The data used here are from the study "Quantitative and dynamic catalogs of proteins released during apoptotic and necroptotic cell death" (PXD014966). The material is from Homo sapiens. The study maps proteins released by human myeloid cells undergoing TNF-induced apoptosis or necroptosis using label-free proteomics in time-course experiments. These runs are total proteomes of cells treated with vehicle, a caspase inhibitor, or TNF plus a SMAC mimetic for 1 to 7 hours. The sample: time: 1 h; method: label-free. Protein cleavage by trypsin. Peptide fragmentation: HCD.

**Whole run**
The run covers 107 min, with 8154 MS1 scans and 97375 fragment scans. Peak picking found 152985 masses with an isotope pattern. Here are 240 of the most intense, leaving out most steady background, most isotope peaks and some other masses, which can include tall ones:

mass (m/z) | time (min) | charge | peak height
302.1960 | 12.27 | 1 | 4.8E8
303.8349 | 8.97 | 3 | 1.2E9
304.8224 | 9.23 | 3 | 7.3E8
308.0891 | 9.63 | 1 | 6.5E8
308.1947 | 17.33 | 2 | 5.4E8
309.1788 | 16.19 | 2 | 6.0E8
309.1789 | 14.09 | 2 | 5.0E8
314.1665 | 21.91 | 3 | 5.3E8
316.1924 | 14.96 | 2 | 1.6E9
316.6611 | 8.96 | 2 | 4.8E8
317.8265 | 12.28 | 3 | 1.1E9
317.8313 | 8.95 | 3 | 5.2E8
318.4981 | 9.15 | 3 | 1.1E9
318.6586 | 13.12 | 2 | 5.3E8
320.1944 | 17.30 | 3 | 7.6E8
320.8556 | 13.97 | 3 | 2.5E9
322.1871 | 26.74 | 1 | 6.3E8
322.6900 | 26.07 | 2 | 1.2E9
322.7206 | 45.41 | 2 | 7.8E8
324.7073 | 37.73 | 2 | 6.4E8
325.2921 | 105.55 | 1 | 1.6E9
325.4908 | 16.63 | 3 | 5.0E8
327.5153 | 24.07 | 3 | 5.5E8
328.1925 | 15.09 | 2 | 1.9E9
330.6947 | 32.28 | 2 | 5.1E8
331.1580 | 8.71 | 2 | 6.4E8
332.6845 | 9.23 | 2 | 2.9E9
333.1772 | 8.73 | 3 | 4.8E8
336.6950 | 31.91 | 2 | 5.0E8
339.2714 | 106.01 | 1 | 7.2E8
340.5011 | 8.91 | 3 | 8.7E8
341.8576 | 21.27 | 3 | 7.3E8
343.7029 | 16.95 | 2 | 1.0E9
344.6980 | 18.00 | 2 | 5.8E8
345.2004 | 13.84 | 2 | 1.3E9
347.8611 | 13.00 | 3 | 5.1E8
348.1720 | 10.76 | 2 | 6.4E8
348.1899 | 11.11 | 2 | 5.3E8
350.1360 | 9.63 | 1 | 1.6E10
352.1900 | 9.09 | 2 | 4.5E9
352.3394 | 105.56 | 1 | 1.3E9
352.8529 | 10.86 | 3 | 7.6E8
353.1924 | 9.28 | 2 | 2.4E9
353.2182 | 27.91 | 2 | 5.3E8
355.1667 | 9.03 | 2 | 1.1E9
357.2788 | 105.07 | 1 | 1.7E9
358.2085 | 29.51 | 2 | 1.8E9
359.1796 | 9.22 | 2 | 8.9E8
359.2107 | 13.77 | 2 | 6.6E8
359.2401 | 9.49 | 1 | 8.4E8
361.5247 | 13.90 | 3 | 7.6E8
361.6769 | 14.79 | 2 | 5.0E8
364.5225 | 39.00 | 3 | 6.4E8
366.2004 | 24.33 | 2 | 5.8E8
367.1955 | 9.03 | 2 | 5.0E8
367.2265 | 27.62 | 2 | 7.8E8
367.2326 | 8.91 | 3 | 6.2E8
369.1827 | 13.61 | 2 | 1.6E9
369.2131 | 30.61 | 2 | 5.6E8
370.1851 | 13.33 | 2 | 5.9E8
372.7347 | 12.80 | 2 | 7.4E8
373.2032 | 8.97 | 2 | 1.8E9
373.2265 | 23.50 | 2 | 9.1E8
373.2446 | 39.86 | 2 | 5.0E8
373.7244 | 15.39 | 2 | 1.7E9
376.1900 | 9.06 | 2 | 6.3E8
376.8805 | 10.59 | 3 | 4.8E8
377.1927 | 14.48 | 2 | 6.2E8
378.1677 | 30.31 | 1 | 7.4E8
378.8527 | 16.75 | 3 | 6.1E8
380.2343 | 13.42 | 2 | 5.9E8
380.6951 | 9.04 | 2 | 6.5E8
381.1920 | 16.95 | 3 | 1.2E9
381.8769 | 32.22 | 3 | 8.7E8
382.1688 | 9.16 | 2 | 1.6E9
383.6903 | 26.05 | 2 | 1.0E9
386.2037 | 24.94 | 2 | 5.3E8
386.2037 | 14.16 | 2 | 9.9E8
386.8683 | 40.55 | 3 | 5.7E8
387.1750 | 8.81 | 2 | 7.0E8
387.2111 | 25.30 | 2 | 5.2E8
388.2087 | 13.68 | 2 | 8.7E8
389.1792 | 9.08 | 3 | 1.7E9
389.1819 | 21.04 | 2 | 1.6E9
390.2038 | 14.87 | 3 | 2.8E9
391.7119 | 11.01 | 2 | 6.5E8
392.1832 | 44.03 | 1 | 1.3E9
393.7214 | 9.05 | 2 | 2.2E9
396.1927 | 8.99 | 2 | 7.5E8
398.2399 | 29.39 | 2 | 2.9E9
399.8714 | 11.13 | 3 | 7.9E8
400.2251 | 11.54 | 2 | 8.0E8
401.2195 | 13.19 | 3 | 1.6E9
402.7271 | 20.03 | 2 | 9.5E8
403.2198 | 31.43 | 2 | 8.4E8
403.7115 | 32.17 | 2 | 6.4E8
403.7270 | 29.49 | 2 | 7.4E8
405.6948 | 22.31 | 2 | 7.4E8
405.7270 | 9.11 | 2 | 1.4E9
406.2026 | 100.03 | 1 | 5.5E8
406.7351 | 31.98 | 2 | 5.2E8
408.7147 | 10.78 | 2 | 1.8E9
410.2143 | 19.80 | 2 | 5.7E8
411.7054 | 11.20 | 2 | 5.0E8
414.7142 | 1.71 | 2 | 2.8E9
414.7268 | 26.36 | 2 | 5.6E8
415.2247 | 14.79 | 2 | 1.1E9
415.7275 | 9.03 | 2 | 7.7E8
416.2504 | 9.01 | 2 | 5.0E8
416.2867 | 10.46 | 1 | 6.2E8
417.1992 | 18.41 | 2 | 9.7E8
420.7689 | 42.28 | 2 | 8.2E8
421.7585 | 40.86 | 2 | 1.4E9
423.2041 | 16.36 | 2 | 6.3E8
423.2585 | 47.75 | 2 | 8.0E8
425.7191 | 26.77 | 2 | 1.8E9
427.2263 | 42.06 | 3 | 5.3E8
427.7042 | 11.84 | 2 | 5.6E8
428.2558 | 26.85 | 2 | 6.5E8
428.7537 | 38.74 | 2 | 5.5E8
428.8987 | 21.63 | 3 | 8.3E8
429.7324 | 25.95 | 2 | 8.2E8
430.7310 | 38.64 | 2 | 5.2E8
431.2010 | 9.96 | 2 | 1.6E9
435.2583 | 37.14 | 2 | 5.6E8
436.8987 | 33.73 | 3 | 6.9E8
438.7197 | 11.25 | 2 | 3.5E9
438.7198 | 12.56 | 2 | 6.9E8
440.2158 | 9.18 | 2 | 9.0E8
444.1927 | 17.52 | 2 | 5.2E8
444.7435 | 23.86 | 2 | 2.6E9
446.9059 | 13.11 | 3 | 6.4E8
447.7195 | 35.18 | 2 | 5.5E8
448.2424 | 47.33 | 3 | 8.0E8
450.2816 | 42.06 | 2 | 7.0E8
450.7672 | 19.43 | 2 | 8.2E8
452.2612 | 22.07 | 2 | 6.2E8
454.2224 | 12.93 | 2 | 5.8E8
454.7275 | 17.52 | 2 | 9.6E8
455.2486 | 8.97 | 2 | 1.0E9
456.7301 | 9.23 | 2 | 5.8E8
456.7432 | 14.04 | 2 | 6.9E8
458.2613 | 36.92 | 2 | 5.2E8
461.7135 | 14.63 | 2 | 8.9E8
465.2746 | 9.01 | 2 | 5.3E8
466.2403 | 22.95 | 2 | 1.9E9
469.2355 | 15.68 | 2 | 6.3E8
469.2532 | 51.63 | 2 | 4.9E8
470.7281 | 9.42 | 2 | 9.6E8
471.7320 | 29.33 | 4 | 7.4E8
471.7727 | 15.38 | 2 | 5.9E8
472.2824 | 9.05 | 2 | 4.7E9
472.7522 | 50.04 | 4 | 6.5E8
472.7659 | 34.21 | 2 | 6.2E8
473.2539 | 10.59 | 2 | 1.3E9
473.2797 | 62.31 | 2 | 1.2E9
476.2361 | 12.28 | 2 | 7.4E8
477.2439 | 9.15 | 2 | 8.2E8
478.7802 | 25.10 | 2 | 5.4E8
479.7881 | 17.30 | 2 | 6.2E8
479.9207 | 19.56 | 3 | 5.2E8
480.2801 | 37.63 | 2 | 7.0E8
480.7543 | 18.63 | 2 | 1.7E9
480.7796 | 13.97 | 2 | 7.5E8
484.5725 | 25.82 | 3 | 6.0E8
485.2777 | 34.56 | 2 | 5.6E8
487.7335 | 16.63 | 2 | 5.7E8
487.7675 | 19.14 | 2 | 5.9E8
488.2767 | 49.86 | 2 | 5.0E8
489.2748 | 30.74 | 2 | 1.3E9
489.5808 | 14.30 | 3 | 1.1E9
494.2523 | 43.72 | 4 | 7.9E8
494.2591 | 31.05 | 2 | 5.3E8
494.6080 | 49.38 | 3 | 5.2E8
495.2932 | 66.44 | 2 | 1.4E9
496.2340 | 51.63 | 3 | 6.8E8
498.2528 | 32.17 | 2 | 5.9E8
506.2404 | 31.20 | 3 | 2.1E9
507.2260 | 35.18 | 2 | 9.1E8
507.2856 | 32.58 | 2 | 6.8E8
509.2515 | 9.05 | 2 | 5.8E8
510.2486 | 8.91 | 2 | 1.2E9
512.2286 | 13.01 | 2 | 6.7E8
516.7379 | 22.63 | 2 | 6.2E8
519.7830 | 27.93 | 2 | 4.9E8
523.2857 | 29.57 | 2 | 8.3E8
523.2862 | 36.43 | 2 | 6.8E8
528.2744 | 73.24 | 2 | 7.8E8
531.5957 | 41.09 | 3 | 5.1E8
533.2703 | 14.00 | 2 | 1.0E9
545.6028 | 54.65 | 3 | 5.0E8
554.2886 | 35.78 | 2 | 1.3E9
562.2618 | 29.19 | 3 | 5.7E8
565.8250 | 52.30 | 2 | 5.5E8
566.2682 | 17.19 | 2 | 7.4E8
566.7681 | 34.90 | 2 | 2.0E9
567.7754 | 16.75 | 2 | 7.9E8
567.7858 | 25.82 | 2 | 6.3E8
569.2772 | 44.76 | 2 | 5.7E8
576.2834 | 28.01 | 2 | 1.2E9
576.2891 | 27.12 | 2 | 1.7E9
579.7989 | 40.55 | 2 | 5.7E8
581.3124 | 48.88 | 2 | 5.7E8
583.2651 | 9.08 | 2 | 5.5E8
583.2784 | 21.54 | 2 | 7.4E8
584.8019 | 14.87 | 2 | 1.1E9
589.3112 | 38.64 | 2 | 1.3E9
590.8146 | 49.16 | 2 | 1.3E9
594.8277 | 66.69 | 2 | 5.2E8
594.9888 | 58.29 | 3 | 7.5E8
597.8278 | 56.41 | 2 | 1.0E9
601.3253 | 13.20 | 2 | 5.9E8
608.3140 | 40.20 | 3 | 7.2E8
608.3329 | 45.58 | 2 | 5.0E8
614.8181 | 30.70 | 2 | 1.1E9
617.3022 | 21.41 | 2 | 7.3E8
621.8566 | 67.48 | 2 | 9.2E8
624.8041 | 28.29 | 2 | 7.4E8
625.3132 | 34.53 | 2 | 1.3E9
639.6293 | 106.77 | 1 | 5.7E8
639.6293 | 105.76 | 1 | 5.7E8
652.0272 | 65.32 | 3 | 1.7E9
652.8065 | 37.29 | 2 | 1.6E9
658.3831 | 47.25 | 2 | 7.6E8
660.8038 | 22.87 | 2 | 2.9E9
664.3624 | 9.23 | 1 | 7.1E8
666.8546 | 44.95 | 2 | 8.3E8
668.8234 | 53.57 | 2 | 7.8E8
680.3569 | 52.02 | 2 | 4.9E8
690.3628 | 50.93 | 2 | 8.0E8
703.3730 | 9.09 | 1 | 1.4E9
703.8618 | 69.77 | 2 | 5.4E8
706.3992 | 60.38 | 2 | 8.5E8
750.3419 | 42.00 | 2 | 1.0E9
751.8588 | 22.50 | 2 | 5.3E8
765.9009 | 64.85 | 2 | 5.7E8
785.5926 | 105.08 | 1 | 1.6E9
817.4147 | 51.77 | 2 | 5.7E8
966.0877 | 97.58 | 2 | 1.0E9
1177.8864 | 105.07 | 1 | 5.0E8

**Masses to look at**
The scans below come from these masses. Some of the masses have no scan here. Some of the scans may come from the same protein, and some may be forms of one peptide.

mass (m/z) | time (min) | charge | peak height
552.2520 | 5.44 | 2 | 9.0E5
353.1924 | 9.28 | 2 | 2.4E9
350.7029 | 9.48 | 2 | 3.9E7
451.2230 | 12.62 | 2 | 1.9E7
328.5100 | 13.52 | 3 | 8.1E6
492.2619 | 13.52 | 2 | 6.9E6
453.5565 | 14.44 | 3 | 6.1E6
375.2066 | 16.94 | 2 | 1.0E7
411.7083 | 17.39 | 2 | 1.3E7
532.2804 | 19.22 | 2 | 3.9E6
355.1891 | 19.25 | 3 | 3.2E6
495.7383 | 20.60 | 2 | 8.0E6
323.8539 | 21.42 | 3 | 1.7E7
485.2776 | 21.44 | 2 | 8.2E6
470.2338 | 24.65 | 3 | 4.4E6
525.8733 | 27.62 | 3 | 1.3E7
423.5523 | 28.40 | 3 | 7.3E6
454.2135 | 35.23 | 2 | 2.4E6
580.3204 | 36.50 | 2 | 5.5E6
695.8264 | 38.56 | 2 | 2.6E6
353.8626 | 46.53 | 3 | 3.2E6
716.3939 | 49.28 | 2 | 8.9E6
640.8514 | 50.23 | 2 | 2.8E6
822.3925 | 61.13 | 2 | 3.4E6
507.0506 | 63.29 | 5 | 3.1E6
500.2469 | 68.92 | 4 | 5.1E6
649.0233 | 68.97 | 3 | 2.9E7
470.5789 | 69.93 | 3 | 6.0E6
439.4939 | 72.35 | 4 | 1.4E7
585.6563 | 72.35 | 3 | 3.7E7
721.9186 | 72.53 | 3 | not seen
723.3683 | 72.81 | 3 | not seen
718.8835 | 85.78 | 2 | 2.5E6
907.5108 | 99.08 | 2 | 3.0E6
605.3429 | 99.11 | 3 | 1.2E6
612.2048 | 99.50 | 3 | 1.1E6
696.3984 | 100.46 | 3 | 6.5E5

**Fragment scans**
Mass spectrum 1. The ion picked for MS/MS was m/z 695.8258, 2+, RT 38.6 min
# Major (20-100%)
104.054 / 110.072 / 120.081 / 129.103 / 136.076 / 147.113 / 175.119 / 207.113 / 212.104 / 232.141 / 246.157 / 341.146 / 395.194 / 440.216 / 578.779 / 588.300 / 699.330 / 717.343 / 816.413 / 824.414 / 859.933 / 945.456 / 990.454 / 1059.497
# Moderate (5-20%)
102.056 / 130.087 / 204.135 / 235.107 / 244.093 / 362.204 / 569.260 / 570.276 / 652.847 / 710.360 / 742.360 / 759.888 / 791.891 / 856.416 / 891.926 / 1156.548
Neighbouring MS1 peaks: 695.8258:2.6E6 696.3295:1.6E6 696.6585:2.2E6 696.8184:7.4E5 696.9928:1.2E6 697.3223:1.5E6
Top candidate: SFPNEVEPEGTGK, probability 99%
Source protein: TRAF3-interacting JNK-activating modulator (TRAF3IP3, Q9Y228)
Ion assignments: E immonium at 102.056; F immonium at 120.081; y_1-H2O at 129.103; y_1-NH3 at 130.087; y_1 at 147.113; y_2 at 204.135; a_2 at 207.113; PN internal at 212.104; b_2 at 235.107; NE internal at 244.093; PNE internal at 341.146; y_4 at 362.204; PNEV internal at 440.216; PNEVE internal at 569.260; y_11^2+ at 578.779; y_6 at 588.300; y_7-H2O at 699.330; y_7 at 717.343; y_8 at 816.413; y_9 at 945.456; y_10 at 1059.497; y_11 at 1156.548

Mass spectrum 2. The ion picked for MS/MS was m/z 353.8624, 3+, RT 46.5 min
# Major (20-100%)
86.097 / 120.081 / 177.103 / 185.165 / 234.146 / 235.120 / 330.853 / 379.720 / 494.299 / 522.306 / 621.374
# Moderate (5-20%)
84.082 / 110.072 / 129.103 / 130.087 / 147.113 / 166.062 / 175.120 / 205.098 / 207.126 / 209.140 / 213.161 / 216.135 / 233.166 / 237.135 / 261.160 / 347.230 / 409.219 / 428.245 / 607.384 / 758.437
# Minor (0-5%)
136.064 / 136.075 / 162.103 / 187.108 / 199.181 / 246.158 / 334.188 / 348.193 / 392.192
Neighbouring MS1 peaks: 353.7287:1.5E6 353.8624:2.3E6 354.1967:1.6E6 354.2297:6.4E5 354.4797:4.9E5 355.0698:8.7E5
Top candidate: GFPHVIYAR, probability 99%
Source protein: Mothers against decapentaplegic homolog 4 (SMAD4, Q13485)
Ion assignments: L/I immonium at 86.097; H immonium at 110.072; F immonium at 120.081; Y immonium at 136.075; y_1 at 175.120; a_2 at 177.103; VI-CO internal at 185.165; b_2 at 205.098; PH-CO internal at 207.126; HV-CO internal at 209.140; VI internal at 213.161; PH internal at 235.120; HV internal at 237.135; y_2 at 246.158; PHV internal at 334.188; precursor-NH3^3+ at 348.193; y_6^2+ at 379.720; y_3-NH3 at 392.192; y_3 at 409.219; y_7^2+ at 428.245; y_4 at 522.306; y_5 at 621.374; y_6 at 758.437

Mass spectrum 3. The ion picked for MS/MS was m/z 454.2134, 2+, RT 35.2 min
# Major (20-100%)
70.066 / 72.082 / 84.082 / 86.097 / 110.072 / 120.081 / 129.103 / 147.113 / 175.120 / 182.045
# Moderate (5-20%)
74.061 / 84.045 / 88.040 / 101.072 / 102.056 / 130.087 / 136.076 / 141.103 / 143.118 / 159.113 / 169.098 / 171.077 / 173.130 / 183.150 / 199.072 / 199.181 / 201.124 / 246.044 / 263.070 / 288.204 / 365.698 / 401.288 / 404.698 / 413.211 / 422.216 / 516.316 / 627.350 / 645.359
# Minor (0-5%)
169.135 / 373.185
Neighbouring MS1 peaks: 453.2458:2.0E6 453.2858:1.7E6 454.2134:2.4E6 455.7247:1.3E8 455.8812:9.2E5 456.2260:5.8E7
Top candidate: DM[+15.9949]EDLLR, probability 99%
Source protein: Rho guanine nucleotide exchange factor 1 (ARHGEF1, Q92888)
Ion assignments: E-H2O immonium at 84.045; L/I immonium at 86.097; a_1 at 88.040; E immonium at 102.056; y_1 at 175.120; b_2-CH4SO at 199.072; b_2 at 263.070; y_2 at 288.204; y_3 at 401.288; precursor-CH4SO^2+ at 422.216; y_4 at 516.316; y_5-H2O at 627.350; y_5 at 645.359

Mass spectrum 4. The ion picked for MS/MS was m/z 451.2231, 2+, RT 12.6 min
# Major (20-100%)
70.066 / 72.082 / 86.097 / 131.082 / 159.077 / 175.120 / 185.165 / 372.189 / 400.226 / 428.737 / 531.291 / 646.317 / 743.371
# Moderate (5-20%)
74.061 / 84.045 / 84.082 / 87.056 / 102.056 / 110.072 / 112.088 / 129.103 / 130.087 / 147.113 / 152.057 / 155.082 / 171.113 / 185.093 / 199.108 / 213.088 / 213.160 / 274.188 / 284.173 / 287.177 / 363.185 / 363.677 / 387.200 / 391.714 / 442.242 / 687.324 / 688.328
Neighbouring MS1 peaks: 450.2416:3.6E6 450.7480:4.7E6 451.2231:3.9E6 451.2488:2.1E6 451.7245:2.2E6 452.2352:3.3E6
Top candidate: SAPDQEVR, probability 99%
Source protein: ADP-ribosylation factor-like protein 3 (ARL3, P36405)
Ion assignments: P immonium at 70.066; V immonium at 72.082; E-H2O immonium at 84.045; E immonium at 102.056; R-NH3 immonium at 112.088; a_2 at 131.082; b_2 at 159.077; y_1 at 175.120; PD-CO internal at 185.093; PD internal at 213.088; y_2 at 274.188; y_6-H2O^2+ at 363.185; y_6-NH3^2+ at 363.677; y_6^2+ at 372.189; y_4 at 531.291; y_5 at 646.317; y_6 at 743.371

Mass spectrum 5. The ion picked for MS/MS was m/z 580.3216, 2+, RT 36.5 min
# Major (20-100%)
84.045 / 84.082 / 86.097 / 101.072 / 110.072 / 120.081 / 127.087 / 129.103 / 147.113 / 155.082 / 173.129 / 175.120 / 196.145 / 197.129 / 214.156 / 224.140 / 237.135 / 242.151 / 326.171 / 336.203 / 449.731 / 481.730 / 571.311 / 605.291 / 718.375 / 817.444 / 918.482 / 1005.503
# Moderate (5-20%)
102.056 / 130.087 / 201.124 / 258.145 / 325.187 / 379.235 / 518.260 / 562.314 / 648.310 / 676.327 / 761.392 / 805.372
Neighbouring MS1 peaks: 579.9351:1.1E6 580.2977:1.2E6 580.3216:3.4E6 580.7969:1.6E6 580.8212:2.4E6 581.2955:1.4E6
Top candidate: QLTVLSDQQK, probability 99%
Source protein: Exportin-T (XPOT, O43592)
Ion assignments: Q-NH3 immonium at 84.045; K-NH3 immonium at 84.082; L/I immonium at 86.097; a_1 at 101.072; y_1-H2O at 129.103; y_1-NH3 at 130.087; y_1 at 147.113; TV-CO internal at 173.129; TV internal at 201.124; a_2 at 214.156; b_2-H2O at 224.140; b_2 at 242.151; y_2-NH3 at 258.145; b_3-H2O at 325.187; b_3-NH3 at 326.171; y_4 at 518.260; precursor-H2O^2+ at 571.311; y_5 at 605.291; y_6 at 718.375; y_7 at 817.444

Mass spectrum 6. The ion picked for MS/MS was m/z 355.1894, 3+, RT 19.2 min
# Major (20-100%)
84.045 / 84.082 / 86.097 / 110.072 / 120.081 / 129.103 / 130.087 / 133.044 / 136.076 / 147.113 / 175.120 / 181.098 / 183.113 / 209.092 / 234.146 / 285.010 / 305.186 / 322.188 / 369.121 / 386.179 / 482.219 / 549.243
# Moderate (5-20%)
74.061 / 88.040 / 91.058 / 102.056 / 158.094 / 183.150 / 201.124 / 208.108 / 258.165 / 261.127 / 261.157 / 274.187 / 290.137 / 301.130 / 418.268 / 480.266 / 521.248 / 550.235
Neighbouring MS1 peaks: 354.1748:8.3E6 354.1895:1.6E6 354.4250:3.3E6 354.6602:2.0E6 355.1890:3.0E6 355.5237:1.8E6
Top candidate: NRDYPLASK, probability 99%
Source protein: Inosine-5'-monophosphate dehydrogenase 2 (IMPDH2, P12268) (or a close relative)
Ion assignments: y_1^2+ at 74.061; K-NH3 immonium at 84.082; L/I immonium at 86.097; D immonium at 88.040; y_1-H2O at 129.103; y_1-NH3 at 130.087; Y immonium at 136.076; y_1 at 147.113; y_4-NH3^2+ at 201.124; y_2 at 234.146; y_5^2+ at 258.165; y_3 at 305.186; b_3 at 386.179; y_4 at 418.268; a_4 at 521.248; b_4 at 549.243

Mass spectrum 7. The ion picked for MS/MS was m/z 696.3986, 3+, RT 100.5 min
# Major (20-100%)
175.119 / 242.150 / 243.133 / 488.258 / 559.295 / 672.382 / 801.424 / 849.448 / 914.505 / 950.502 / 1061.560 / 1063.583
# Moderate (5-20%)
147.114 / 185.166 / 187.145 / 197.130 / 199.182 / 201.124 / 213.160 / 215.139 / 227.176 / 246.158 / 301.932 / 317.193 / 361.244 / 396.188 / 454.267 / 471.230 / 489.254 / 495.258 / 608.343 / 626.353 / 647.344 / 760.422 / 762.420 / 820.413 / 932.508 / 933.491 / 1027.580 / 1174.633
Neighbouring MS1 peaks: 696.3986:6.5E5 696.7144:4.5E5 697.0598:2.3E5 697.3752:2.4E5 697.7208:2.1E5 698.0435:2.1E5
Top candidate: ENGLVILVSVITSC[+57.0215]LQTLK, probability 90%
Source protein: Phosphoinositide 3-kinase regulatory subunit 4 (PIK3R4, Q99570)
Ion assignments: y_1 at 147.114; y_3 at 361.244; b_4-H2O at 396.188; b_5-H2O at 495.258; b_6-H2O at 608.343; b_6 at 626.353; y_6 at 762.420; y_7 at 849.448; y_8 at 950.502; y_9 at 1063.583

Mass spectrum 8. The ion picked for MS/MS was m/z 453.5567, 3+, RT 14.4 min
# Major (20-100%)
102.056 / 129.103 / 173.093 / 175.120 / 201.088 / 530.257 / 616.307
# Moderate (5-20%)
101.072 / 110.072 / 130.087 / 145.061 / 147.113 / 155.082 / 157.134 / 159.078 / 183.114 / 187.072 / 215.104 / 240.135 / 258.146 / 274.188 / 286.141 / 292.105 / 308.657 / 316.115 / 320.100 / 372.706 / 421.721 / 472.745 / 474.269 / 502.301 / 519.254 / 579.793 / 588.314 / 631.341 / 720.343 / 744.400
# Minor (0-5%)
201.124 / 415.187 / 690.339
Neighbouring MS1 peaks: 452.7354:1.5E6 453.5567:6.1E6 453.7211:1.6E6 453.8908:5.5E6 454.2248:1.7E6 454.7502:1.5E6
Top candidate: AEVDAEKPGATDR, probability 99%
Source protein: Rho guanine nucleotide exchange factor 1 (ARHGEF1, Q92888)
Ion assignments: E immonium at 102.056; PG internal at 155.082; DA-CO internal at 159.078; a_2 at 173.093; y_1 at 175.120; DA internal at 187.072; b_2 at 201.088; VD internal at 215.104; EK-H2O internal at 240.135; EK internal at 258.146; VDA internal at 286.141; y_6^2+ at 308.657; DAE internal at 316.115; y_7^2+ at 372.706; b_4 at 415.187; y_9^2+ at 472.745; y_5 at 519.254; y_10^2+ at 530.257; y_11^2+ at 579.793; y_6 at 616.307; y_7 at 744.400

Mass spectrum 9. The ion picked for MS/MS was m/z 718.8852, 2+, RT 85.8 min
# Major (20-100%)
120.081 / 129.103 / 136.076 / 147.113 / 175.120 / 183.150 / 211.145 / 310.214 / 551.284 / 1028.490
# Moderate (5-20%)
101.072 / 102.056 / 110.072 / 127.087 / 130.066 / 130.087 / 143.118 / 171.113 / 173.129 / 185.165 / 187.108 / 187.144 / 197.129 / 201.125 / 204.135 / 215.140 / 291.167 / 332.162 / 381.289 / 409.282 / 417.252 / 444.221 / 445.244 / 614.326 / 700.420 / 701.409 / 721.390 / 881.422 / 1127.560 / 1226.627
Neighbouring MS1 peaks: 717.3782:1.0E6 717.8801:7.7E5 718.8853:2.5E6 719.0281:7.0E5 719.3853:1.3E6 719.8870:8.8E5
Top candidate: PLVVFC[+57.0215]GLPYSGK, probability 99%
Source protein: Protein KTI12 homolog (KTI12, Q96EK9)
Ion assignments: F immonium at 120.081; y_1-H2O at 129.103; y_1-NH3 at 130.087; Y immonium at 136.076; GL-CO internal at 143.118; y_1 at 147.113; GL internal at 171.113; a_2 at 183.150; y_2-NH3 at 187.108; y_2 at 204.135; b_2 at 211.145; y_3 at 291.167; b_3 at 310.214; a_4 at 381.289; b_4 at 409.282; y_5 at 551.284; y_7 at 721.390; y_8 at 881.422; y_9 at 1028.490; y_10 at 1127.560; y_11 at 1226.627

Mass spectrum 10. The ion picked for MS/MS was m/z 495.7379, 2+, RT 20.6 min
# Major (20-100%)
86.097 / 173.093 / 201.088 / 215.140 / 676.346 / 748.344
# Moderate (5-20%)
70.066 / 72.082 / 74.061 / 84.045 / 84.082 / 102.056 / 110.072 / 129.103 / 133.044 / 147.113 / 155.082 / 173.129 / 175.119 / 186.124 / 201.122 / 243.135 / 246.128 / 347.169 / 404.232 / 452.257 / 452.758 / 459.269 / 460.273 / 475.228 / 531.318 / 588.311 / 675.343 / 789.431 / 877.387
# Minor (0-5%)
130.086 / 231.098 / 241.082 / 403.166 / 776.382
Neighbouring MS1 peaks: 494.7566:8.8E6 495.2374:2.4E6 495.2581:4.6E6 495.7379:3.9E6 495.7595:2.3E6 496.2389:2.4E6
Top candidate: IEC[+57.0215]LQGDR, probability 99%
Source protein: TRAF3-interacting JNK-activating modulator (TRAF3IP3, Q9Y228)
Ion assignments: E-H2O immonium at 84.045; L/I immonium at 86.097; E immonium at 102.056; C(cam) immonium at 133.044; y_1 at 175.119; a_2 at 215.140; b_2 at 243.135; y_3 at 347.169; b_3 at 403.166; y_4 at 475.228; y_5 at 588.311; y_6 at 748.344; y_7 at 877.387

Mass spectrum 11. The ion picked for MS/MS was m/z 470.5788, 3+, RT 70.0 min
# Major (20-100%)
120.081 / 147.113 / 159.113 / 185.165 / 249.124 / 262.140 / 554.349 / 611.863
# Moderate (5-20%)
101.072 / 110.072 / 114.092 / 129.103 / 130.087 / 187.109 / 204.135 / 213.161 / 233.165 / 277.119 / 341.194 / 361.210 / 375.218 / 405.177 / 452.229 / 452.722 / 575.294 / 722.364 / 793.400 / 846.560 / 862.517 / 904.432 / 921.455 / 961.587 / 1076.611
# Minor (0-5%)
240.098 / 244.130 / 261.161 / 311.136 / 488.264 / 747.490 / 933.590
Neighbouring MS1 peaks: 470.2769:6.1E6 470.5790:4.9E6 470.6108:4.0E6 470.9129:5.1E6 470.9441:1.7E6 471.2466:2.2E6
Top candidate: VLFEQAFSFHGK, probability 99%
Source protein: REST corepressor 1 (RCOR1, Q9UKL0) (or a close relative)
Ion assignments: Q immonium at 101.072; H immonium at 110.072; F immonium at 120.081; y_1-H2O at 129.103; y_1-NH3 at 130.087; y_1 at 147.113; a_2 at 185.165; y_2-NH3 at 187.109; y_2 at 204.135; b_2 at 213.161; LF-CO internal at 233.165; FE-CO internal at 249.124; LF internal at 261.161; FE internal at 277.119; y_3 at 341.194; FEQ internal at 405.177; y_8-H2O^2+ at 452.229; y_8-NH3^2+ at 452.722; y_4 at 488.264; y_5 at 575.294; y_6 at 722.364; y_7 at 793.400; y_8-NH3 at 904.432; y_8 at 921.455

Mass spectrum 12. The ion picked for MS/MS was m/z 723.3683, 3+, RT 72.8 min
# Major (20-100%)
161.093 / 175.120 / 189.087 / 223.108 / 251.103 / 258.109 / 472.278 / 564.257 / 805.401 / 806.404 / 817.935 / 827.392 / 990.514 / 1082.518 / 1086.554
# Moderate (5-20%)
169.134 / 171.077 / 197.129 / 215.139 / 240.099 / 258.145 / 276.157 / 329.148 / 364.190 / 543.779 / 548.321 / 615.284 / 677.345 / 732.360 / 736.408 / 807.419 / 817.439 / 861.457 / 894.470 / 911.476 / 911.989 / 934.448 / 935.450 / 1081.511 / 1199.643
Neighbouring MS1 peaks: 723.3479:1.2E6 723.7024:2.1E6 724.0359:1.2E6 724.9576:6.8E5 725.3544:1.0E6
Top candidate: TSSATSPISHLPGSLMEPVEK, probability 90%
Source protein: FAST kinase domain-containing protein 4 (TBRG4, Q969Z0)
Ion assignments: a_2 at 161.093; PV-CO internal at 169.134; b_2-H2O at 171.077; b_2 at 189.087; PV internal at 197.129; b_3-H2O at 258.109; y_2-H2O at 258.145; y_2 at 276.157; b_4-H2O at 329.148; y_4 at 472.278; y_10^2+ at 543.779; PISHL internal at 548.321; PGSLME internal at 615.284; y_6 at 732.360; y_15^2+ at 817.439; y_15^2+ M+1 at 817.935; y_17^2+ at 911.476; y_19^2+ at 990.514; y_10 at 1086.554; y_11 at 1199.643

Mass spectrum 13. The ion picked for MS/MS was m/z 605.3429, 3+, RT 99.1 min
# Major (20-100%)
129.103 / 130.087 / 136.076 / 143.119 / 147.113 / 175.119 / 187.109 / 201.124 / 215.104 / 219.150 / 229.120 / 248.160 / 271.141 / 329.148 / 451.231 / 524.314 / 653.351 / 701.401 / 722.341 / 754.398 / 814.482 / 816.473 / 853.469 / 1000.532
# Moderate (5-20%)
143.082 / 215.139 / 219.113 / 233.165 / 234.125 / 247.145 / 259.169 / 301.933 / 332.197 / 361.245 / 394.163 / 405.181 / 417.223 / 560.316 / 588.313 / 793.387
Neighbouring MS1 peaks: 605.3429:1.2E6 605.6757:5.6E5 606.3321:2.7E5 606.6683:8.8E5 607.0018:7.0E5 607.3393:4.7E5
Top candidate: AAQVFALLFVTEYLTK, probability 99%
Source protein: Exportin-T (XPOT, O43592)
Ion assignments: y_1-H2O at 129.103; y_1-NH3 at 130.087; Y immonium at 136.076; b_2 at 143.082; y_1 at 147.113; VT internal at 201.124; LT internal at 215.139; FA internal at 219.113; VF-CO internal at 219.150; VF internal at 247.145; y_2 at 248.160; b_3 at 271.141; FAL internal at 332.197; y_3 at 361.245; TEY internal at 394.163; y_4 at 524.314; a_6 at 560.316; b_6 at 588.313; y_5 at 653.351; b_7 at 701.401; y_6 at 754.398; b_8 at 814.482; y_7 at 853.469; y_8 at 1000.532

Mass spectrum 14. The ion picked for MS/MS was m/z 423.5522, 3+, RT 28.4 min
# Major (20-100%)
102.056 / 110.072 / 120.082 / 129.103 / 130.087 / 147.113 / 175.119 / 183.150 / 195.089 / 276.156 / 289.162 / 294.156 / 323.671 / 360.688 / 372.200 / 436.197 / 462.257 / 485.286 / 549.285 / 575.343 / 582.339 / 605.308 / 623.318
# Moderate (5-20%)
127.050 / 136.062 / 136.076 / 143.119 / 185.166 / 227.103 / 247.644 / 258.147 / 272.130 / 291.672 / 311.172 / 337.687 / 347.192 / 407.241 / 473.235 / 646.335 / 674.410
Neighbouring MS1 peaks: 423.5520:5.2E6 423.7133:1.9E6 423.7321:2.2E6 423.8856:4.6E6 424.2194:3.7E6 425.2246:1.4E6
Top candidate: VGHLSEPLM[+15.9949]NR, probability 99%
Source protein: FAST kinase domain-containing protein 4 (TBRG4, Q969Z0)
Ion assignments: E immonium at 102.056; H immonium at 110.072; a_2 at 129.103; y_1 at 175.119; GH internal at 195.089; EP internal at 227.103; y_2 at 289.162; y_5-CH4SO^2+ at 291.672; b_3 at 294.156; y_5^2+ at 323.671; b_7^2+ at 360.688; y_3-CH4SO at 372.200; b_4 at 407.241; y_3 at 436.197; y_4-CH4SO at 485.286; y_4 at 549.285; y_5-CH4SO at 582.339; b_6-H2O at 605.308; b_6 at 623.318; y_5 at 646.335

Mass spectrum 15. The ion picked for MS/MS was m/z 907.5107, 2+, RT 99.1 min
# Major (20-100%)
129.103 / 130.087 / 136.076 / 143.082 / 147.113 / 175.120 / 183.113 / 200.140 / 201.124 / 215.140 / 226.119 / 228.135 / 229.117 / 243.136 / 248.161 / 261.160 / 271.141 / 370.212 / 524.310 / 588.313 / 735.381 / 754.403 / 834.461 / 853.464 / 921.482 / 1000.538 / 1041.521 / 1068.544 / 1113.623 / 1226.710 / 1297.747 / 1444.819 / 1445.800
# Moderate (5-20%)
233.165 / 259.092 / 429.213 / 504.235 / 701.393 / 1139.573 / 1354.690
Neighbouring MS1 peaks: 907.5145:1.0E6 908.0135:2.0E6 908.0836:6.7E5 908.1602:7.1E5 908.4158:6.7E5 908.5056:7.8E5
Same neutral mass as scan 13, in a different charge state and at about the same time. Shared peaks include scan 13's b_6, b_7, y_1, y_2, y_4, y_6, y_7 and y_8.
Top candidate: AAQVFALLFVTEYLTK, probability 99%
Source protein: Exportin-T (XPOT, O43592)
Ion assignments: y_1-H2O at 129.103; y_1-NH3 at 130.087; Y immonium at 136.076; b_2 at 143.082; y_1 at 147.113; VT-H2O internal at 183.113; QV-CO internal at 200.140; VT internal at 201.124; LT internal at 215.140; QV internal at 228.135; LF-CO internal at 233.165; y_2 at 248.161; LF internal at 261.160; b_3 at 271.141; b_4 at 370.212; y_4 at 524.310; b_6 at 588.313; b_7 at 701.393; y_6 at 754.403; y_7 at 853.464; y_8 at 1000.538; y_9 at 1113.623; y_10 at 1226.710; y_11 at 1297.747; y_12 at 1444.819

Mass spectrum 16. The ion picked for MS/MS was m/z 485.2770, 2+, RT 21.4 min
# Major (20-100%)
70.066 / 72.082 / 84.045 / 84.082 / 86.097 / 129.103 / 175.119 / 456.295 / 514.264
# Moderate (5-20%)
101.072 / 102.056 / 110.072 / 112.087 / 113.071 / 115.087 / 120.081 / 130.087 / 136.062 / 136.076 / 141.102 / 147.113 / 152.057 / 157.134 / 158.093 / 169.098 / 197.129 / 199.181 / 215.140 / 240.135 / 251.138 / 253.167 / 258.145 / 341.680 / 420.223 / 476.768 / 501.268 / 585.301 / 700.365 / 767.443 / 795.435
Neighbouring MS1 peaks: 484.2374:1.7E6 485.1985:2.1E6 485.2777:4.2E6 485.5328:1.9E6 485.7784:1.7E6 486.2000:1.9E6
Top candidate: LREDAPLR, probability 99%
Source protein: LEM domain-containing protein 2 (LEMD2, Q8NC56)
Ion assignments: P immonium at 70.066; E-H2O immonium at 84.045; L/I immonium at 86.097; E immonium at 102.056; R-NH3 immonium at 112.087; AP-CO internal at 141.102; y_1-NH3 at 158.093; AP internal at 169.098; y_1 at 175.119; b_2-NH3 at 253.167; b_6^2+ at 341.680; y_7-NH3^2+ at 420.223; y_4 at 456.295; precursor-NH3^2+ at 476.768; b_4 at 514.264; b_5 at 585.301; y_6 at 700.365; a_7 at 767.443; b_7 at 795.435

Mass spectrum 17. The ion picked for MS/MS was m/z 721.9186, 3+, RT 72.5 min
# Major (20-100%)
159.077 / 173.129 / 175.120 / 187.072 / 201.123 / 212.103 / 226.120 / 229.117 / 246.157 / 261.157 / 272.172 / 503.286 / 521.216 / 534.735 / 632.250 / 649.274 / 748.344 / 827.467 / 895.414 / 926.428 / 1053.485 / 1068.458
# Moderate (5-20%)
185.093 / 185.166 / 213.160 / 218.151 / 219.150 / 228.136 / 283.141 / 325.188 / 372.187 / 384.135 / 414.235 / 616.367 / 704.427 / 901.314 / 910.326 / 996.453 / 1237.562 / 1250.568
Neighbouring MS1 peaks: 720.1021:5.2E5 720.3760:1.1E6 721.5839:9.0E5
Top candidate: none found

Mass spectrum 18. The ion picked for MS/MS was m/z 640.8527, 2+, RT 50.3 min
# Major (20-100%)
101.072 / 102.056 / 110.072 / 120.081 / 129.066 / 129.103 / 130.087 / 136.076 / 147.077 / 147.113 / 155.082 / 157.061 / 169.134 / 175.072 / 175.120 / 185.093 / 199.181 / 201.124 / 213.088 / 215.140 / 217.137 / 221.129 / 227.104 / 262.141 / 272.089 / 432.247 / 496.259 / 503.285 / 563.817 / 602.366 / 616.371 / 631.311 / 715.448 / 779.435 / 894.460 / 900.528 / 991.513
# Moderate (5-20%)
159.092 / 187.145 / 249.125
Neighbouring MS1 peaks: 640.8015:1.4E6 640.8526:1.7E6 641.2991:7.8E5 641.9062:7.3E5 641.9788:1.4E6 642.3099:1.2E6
Top candidate: PGPEGQLAATALR, probability 90%
Source protein: Rho guanine nucleotide exchange factor 1 (ARHGEF1, Q92888)
Ion assignments: Q immonium at 101.072; E immonium at 102.056; b_2 at 155.082; y_1 at 175.120; y_11^2+ at 563.817; y_6 at 602.366; y_7 at 715.448; y_9 at 900.528

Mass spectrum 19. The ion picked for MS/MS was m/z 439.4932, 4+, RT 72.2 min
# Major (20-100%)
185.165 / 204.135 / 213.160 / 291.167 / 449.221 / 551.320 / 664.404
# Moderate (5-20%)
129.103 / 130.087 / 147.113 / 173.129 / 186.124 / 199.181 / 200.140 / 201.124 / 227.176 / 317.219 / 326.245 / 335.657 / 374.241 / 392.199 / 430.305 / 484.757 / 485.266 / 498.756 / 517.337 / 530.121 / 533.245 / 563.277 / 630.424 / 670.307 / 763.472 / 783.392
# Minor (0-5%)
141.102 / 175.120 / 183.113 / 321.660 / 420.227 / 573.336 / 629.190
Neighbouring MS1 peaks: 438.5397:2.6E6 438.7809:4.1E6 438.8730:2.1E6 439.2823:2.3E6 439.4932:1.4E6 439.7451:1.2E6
Top candidate: RDFNHINVELSLLGK, probability 99%
Source protein: Large ribosomal subunit protein uL6 (RPL9, P32969)
Ion assignments: y_1-H2O at 129.103; y_1-NH3 at 130.087; y_1 at 147.113; y_2-H2O at 186.124; y_2 at 204.135; y_3 at 317.219; b_5^2+ at 335.657; b_6^2+ at 392.199; y_4 at 430.305; b_7^2+ at 449.221; b_8^2+ at 498.756; y_5 at 517.337; b_4 at 533.245; b_9^2+ at 563.277; y_6 at 630.424; b_5 at 670.307; b_6 at 783.392
Apparently also in the isolation window: LVLLFSGK [z=2] - b_2 at 213.160; y_3 at 291.167; b_3 at 326.245; y_5 at 551.320; y_6 at 664.404; y_7 at 763.472

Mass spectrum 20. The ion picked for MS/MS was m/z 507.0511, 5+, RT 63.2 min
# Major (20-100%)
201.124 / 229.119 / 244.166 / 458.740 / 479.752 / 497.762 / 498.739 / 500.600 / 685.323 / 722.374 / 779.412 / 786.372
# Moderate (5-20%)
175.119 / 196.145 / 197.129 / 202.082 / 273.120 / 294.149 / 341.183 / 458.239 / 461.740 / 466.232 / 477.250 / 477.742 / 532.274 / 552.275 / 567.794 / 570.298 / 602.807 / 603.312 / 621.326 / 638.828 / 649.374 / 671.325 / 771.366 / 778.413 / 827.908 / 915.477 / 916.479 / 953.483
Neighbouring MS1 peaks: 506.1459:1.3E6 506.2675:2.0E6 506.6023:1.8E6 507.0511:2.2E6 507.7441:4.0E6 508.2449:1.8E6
Top candidate: SNAIFGMGVLAEHGGHPAQEHFPK, probability 90%
Source protein: Importin-4 (IPO4, Q8TEX9)
Ion assignments: b_2 at 202.082; y_2 at 244.166; b_3 at 273.120; y_8^2+ at 477.250; y_15^3+ at 552.275; y_12^2+ at 671.325; y_14^2+ at 771.366; y_15^2+ at 827.908; y_8 at 953.483

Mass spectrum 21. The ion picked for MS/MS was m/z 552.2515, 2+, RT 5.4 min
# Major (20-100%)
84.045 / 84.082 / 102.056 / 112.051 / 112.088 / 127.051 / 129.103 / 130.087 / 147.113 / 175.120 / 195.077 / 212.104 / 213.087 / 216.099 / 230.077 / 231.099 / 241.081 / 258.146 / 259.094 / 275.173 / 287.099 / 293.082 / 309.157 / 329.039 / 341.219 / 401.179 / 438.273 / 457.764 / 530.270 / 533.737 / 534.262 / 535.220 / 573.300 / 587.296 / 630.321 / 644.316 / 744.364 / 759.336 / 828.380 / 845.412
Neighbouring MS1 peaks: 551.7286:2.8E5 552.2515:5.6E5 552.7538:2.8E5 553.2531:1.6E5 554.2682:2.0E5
Top candidate: EETNGPSNQK, probability 99%
Source protein: REST corepressor 1 (RCOR1, Q9UKL0)
Ion assignments: E-H2O immonium at 84.045; K-NH3 immonium at 84.082; a_1 at 102.056; y_1-H2O at 129.103; y_1-NH3 at 130.087; y_1 at 147.113; a_2 at 231.099; b_2-H2O at 241.081; y_2-NH3 at 258.146; b_2 at 259.094; y_2 at 275.173; y_5 at 573.300; y_6 at 630.321; y_7 at 744.364; y_8-NH3 at 828.380; y_8 at 845.412

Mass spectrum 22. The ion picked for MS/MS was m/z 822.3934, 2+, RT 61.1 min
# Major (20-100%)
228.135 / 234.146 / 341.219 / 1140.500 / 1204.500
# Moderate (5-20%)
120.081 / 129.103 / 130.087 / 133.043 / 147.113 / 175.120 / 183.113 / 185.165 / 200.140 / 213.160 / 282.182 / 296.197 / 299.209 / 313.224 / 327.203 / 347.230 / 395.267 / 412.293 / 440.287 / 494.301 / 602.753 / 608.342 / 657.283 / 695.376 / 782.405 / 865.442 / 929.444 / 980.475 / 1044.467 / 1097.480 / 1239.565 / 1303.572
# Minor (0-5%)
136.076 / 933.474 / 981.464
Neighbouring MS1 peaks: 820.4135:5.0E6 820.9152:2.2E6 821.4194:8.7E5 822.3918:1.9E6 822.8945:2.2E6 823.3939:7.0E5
Top candidate: GAVLVC[+57.0215]DM[+15.9949]SSNFLSK, probability 99%
Source protein: Phosphoserine aminotransferase (PSAT1, Q9Y617)
Ion assignments: F immonium at 120.081; y_1-H2O at 129.103; y_1-NH3 at 130.087; C(cam) immonium at 133.043; y_1 at 147.113; VL-CO internal at 185.165; a_3 at 200.140; VL internal at 213.160; b_3 at 228.135; y_2 at 234.146; a_4 at 313.224; b_4 at 341.219; y_3 at 347.230; a_5 at 412.293; b_5 at 440.287; y_4 at 494.301; y_10^2+ at 602.753; y_5 at 608.342; y_6 at 695.376; y_7 at 782.405; y_8-CH4SO at 865.442; y_8 at 929.444; y_9-CH4SO at 980.475; y_9 at 1044.467; y_10-CH4SO at 1140.500; y_10 at 1204.500; y_11-CH4SO at 1239.565; y_11 at 1303.572

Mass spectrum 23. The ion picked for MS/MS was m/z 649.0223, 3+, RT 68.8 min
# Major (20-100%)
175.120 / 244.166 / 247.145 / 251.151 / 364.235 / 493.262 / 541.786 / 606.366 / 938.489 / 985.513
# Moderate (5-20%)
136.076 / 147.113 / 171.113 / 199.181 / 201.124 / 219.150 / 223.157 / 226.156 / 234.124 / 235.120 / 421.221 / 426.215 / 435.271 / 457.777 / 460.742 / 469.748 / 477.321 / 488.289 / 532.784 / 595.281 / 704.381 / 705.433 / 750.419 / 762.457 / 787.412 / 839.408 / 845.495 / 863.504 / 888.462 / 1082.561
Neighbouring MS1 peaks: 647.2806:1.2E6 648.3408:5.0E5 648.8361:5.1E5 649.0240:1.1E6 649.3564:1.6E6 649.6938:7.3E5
Top candidate: LHIIEVGTPPTGNQPFPK, probability 99%
Source protein: Clathrin heavy chain 1 (CLTC, Q00610)
Ion assignments: y_1 at 147.113; a_2 at 223.157; y_2-H2O at 226.156; y_2 at 244.166; b_2 at 251.151; b_3 at 364.235; b_4 at 477.321; y_4 at 488.289; y_9^2+ at 493.262; y_10-H2O^2+ at 532.784; y_10^2+ at 541.786; PPTGNQ internal at 595.281; b_5 at 606.366; b_6 at 705.433; b_7 at 762.457; y_7 at 787.412; b_8-H2O at 845.495; b_8 at 863.504; y_8 at 888.462; y_9 at 985.513; y_10 at 1082.561

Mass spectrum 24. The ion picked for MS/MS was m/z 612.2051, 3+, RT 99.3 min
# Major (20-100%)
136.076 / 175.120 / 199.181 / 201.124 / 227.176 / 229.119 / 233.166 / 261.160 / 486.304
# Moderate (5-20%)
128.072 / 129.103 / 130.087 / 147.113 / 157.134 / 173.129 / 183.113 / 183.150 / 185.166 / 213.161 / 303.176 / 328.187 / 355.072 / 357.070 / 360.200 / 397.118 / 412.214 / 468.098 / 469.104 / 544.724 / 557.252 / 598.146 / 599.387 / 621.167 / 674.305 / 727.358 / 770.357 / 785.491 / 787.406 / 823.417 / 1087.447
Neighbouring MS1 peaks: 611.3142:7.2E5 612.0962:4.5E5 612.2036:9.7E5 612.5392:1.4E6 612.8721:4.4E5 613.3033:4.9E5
Top candidate: no reliable match

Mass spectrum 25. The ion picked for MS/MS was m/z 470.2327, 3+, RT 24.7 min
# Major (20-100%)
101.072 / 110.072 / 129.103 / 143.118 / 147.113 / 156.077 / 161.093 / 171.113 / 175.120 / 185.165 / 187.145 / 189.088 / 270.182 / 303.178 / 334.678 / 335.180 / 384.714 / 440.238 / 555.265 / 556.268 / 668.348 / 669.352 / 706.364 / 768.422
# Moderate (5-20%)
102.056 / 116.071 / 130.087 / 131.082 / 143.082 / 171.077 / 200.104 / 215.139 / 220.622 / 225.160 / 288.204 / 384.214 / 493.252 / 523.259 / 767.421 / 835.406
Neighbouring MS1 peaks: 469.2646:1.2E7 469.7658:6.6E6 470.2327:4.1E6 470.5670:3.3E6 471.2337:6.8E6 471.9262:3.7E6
Top candidate: TSSAQVEGGVHSLH, probability 85%
Source protein: Inosine-5'-monophosphate dehydrogenase 2 (IMPDH2, P12268)
Ion assignments: Q immonium at 101.072; E immonium at 102.056; H immonium at 110.072; y_1 at 156.077; a_2 at 161.093; b_2-H2O at 171.077; b_2 at 189.088; y_4 at 493.252; y_10-NH3^2+ at 523.259; b_6-H2O at 556.268; y_7 at 706.364; y_8 at 835.406

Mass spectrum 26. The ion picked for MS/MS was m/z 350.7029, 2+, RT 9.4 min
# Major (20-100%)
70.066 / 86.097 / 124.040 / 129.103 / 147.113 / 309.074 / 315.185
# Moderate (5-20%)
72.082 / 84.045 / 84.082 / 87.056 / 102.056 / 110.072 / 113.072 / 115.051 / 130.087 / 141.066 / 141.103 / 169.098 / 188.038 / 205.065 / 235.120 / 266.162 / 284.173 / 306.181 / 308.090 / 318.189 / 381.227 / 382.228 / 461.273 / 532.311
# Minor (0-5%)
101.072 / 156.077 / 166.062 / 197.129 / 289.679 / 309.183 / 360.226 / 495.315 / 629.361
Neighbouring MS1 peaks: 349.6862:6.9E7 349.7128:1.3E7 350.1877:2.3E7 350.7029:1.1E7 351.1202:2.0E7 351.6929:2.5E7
Top candidate: unidentified

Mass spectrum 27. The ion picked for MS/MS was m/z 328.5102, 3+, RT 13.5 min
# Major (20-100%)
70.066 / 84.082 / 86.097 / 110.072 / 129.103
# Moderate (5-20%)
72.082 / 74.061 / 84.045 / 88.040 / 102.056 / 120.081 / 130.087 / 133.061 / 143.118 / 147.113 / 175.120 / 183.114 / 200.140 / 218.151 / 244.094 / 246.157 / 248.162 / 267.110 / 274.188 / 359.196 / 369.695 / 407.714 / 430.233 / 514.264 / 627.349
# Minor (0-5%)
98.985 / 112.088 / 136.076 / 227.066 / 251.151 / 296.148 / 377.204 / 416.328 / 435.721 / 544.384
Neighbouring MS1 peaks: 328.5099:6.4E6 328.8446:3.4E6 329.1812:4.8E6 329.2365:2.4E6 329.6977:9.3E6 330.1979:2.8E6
Top candidate: LDQIHETK, probability 99%
Source protein: Rab-like protein 3 (RABL3, Q5HYI8)
Ion assignments: y_1^2+ at 74.061; E-H2O immonium at 84.045; K-NH3 immonium at 84.082; L/I immonium at 86.097; D immonium at 88.040; E immonium at 102.056; H immonium at 110.072; y_1-H2O at 129.103; y_1-NH3 at 130.087; y_1 at 147.113; DQ internal at 244.094; y_2 at 248.162; IH internal at 251.151; HE internal at 267.110; y_3-H2O at 359.196; y_6-NH3^2+ at 369.695; y_3 at 377.204; y_7^2+ at 435.721; y_4 at 514.264; y_5 at 627.349

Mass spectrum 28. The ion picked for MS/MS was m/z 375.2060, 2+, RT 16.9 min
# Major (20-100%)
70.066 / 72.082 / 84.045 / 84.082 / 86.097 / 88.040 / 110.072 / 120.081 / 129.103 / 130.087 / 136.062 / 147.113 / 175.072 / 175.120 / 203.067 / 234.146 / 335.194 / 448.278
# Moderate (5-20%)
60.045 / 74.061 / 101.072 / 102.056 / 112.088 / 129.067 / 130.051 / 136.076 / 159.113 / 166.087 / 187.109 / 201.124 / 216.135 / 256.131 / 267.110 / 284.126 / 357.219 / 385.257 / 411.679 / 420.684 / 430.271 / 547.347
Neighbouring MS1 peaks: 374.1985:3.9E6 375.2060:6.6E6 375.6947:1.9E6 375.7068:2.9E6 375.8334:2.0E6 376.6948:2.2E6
Top candidate: DSVLTSK, probability 99%
Source protein: DnaJ homolog subfamily C member 8 (DNAJC8, O75937)
Ion assignments: S immonium at 60.045; V immonium at 72.082; T immonium at 74.061; K-NH3 immonium at 84.082; L/I immonium at 86.097; a_1 at 88.040; y_1-H2O at 129.103; y_1-NH3 at 130.087; y_1 at 147.113; SV-CO internal at 159.113; a_2 at 175.072; SV internal at 187.109; b_2 at 203.067; y_2-H2O at 216.135; y_2 at 234.146; b_3-H2O at 284.126; y_3 at 335.194; y_4-H2O at 430.271; y_4 at 448.278; y_5 at 547.347

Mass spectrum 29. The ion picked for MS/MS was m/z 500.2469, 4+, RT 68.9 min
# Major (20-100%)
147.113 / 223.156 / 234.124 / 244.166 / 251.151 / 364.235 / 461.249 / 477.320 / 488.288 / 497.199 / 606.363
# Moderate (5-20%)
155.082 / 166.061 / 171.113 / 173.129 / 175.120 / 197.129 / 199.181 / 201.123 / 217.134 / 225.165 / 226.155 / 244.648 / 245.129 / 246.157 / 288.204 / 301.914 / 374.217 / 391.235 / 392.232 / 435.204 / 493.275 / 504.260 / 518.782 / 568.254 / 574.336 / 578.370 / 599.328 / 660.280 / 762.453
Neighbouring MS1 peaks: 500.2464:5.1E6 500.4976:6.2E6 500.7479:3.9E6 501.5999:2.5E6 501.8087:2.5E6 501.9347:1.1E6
Top candidate: no confident match

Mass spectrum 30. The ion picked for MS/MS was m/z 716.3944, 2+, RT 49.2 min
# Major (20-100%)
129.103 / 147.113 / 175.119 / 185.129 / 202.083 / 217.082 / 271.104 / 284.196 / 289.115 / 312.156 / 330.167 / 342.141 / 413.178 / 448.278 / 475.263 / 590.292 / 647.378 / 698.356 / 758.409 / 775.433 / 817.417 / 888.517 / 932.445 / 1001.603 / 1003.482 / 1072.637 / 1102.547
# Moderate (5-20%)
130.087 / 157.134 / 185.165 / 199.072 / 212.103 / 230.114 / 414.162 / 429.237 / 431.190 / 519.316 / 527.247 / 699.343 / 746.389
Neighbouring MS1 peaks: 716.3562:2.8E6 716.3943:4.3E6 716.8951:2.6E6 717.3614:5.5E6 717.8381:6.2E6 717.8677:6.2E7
Top candidate: SNSAALIQQATTVK, probability 99%
Source protein: Large ribosomal subunit protein uL6 (RPL9, P32969)
Ion assignments: y_1-H2O at 129.103; y_1-NH3 at 130.087; y_1 at 147.113; AL-CO internal at 157.134; AL internal at 185.129; b_2 at 202.083; SAA-H2O internal at 212.103; SAA internal at 230.114; b_3-H2O at 271.104; b_3 at 289.115; b_4-H2O at 342.141; b_5-H2O at 413.178; b_5-NH3 at 414.162; b_5 at 431.190; y_4 at 448.278; y_5 at 519.316; b_6-NH3 at 527.247; y_6 at 647.378; y_7-NH3 at 758.409; y_7 at 775.433; y_8 at 888.517; y_9 at 1001.603; y_10 at 1072.637

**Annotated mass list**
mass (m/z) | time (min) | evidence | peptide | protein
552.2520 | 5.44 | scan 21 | EETNGPSNQK | RCOR1
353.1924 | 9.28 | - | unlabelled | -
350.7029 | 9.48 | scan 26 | unlabelled | -
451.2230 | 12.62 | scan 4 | SAPDQEVR | ARL3
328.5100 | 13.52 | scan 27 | LDQIHETK | RABL3
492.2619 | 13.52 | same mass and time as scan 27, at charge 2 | LDQIHETK | RABL3
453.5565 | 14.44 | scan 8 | AEVDAEKPGATDR | ARHGEF1
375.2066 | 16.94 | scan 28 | DSVLTSK | DNAJC8
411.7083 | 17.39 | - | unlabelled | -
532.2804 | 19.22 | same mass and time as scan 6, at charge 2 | NRDYPLASK | IMPDH2 (or a close relative)
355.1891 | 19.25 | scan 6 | NRDYPLASK | IMPDH2 (or a close relative)
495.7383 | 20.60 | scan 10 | IEC[+57.0215]LQGDR | TRAF3IP3
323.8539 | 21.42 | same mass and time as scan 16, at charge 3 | LREDAPLR | LEMD2
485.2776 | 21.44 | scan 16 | LREDAPLR | LEMD2
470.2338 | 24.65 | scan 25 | TSSAQVEGGVHSLH | IMPDH2
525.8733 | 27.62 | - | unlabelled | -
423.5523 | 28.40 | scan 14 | VGHLSEPLM[+15.9949]NR | TBRG4
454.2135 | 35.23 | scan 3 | DM[+15.9949]EDLLR | ARHGEF1
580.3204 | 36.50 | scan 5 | QLTVLSDQQK | XPOT
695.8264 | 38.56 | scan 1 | SFPNEVEPEGTGK | TRAF3IP3
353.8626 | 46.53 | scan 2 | GFPHVIYAR | SMAD4
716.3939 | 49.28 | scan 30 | SNSAALIQQATTVK | RPL9
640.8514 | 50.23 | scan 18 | PGPEGQLAATALR | ARHGEF1
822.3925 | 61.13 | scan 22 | GAVLVC[+57.0215]DM[+15.9949]SSNFLSK | PSAT1
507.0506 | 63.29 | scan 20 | SNAIFGMGVLAEHGGHPAQEHFPK | IPO4
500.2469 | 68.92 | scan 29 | unlabelled | -
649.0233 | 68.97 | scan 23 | LHIIEVGTPPTGNQPFPK | CLTC
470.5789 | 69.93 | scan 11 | VLFEQAFSFHGK | RCOR1 (or a close relative)
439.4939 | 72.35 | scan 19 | RDFNHINVELSLLGK | RPL9
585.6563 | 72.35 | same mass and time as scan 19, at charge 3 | RDFNHINVELSLLGK | RPL9
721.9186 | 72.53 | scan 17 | unlabelled | -
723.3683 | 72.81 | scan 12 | TSSATSPISHLPGSLMEPVEK | TBRG4
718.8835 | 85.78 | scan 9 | PLVVFC[+57.0215]GLPYSGK | KTI12
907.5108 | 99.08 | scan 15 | AAQVFALLFVTEYLTK | XPOT
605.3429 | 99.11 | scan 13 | AAQVFALLFVTEYLTK | XPOT
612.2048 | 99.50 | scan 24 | unlabelled | -
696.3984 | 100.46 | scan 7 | ENGLVILVSVITSC[+57.0215]LQTLK | PIK3R4

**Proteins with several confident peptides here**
- Scans 1 and 10: 2 peptides of TRAF3-interacting JNK-activating modulator (TRAF3IP3, Q9Y228). These scans cover residues 378-385 and 448-460 of its 551 residues.
- Scans 3, 8 and 18: 3 peptides of Rho guanine nucleotide exchange factor 1 (ARHGEF1, Q92888). These scans cover residues 289-301, 608-614 and 817-829 of its 912 residues.
- Scans 5, 13 and 15: 2 peptides of Exportin-T (XPOT, O43592). These scans cover residues 105-120 and 360-369 of its 962 residues.
- Scans 6 and 25: 2 peptides of Inosine-5'-monophosphate dehydrogenase 2 (IMPDH2, P12268). These scans cover residues 230-238 and 494-507 of its 514 residues. 1 of the peptides could also come from a close relative.
- Scans 11 and 21: 2 peptides of REST corepressor 1 (RCOR1, Q9UKL0). These scans cover residues 201-212 and 447-456 of its 485 residues. 1 of the peptides could also come from a close relative.
- Scans 12 and 14: 2 peptides of FAST kinase domain-containing protein 4 (TBRG4, Q969Z0). These scans cover residues 40-60 and 231-241 of its 631 residues.
- Scans 19 and 30: 2 peptides of Large ribosomal subunit protein uL6 (RPL9, P32969). These scans cover residues 36-50 and 155-168 of its 192 residues.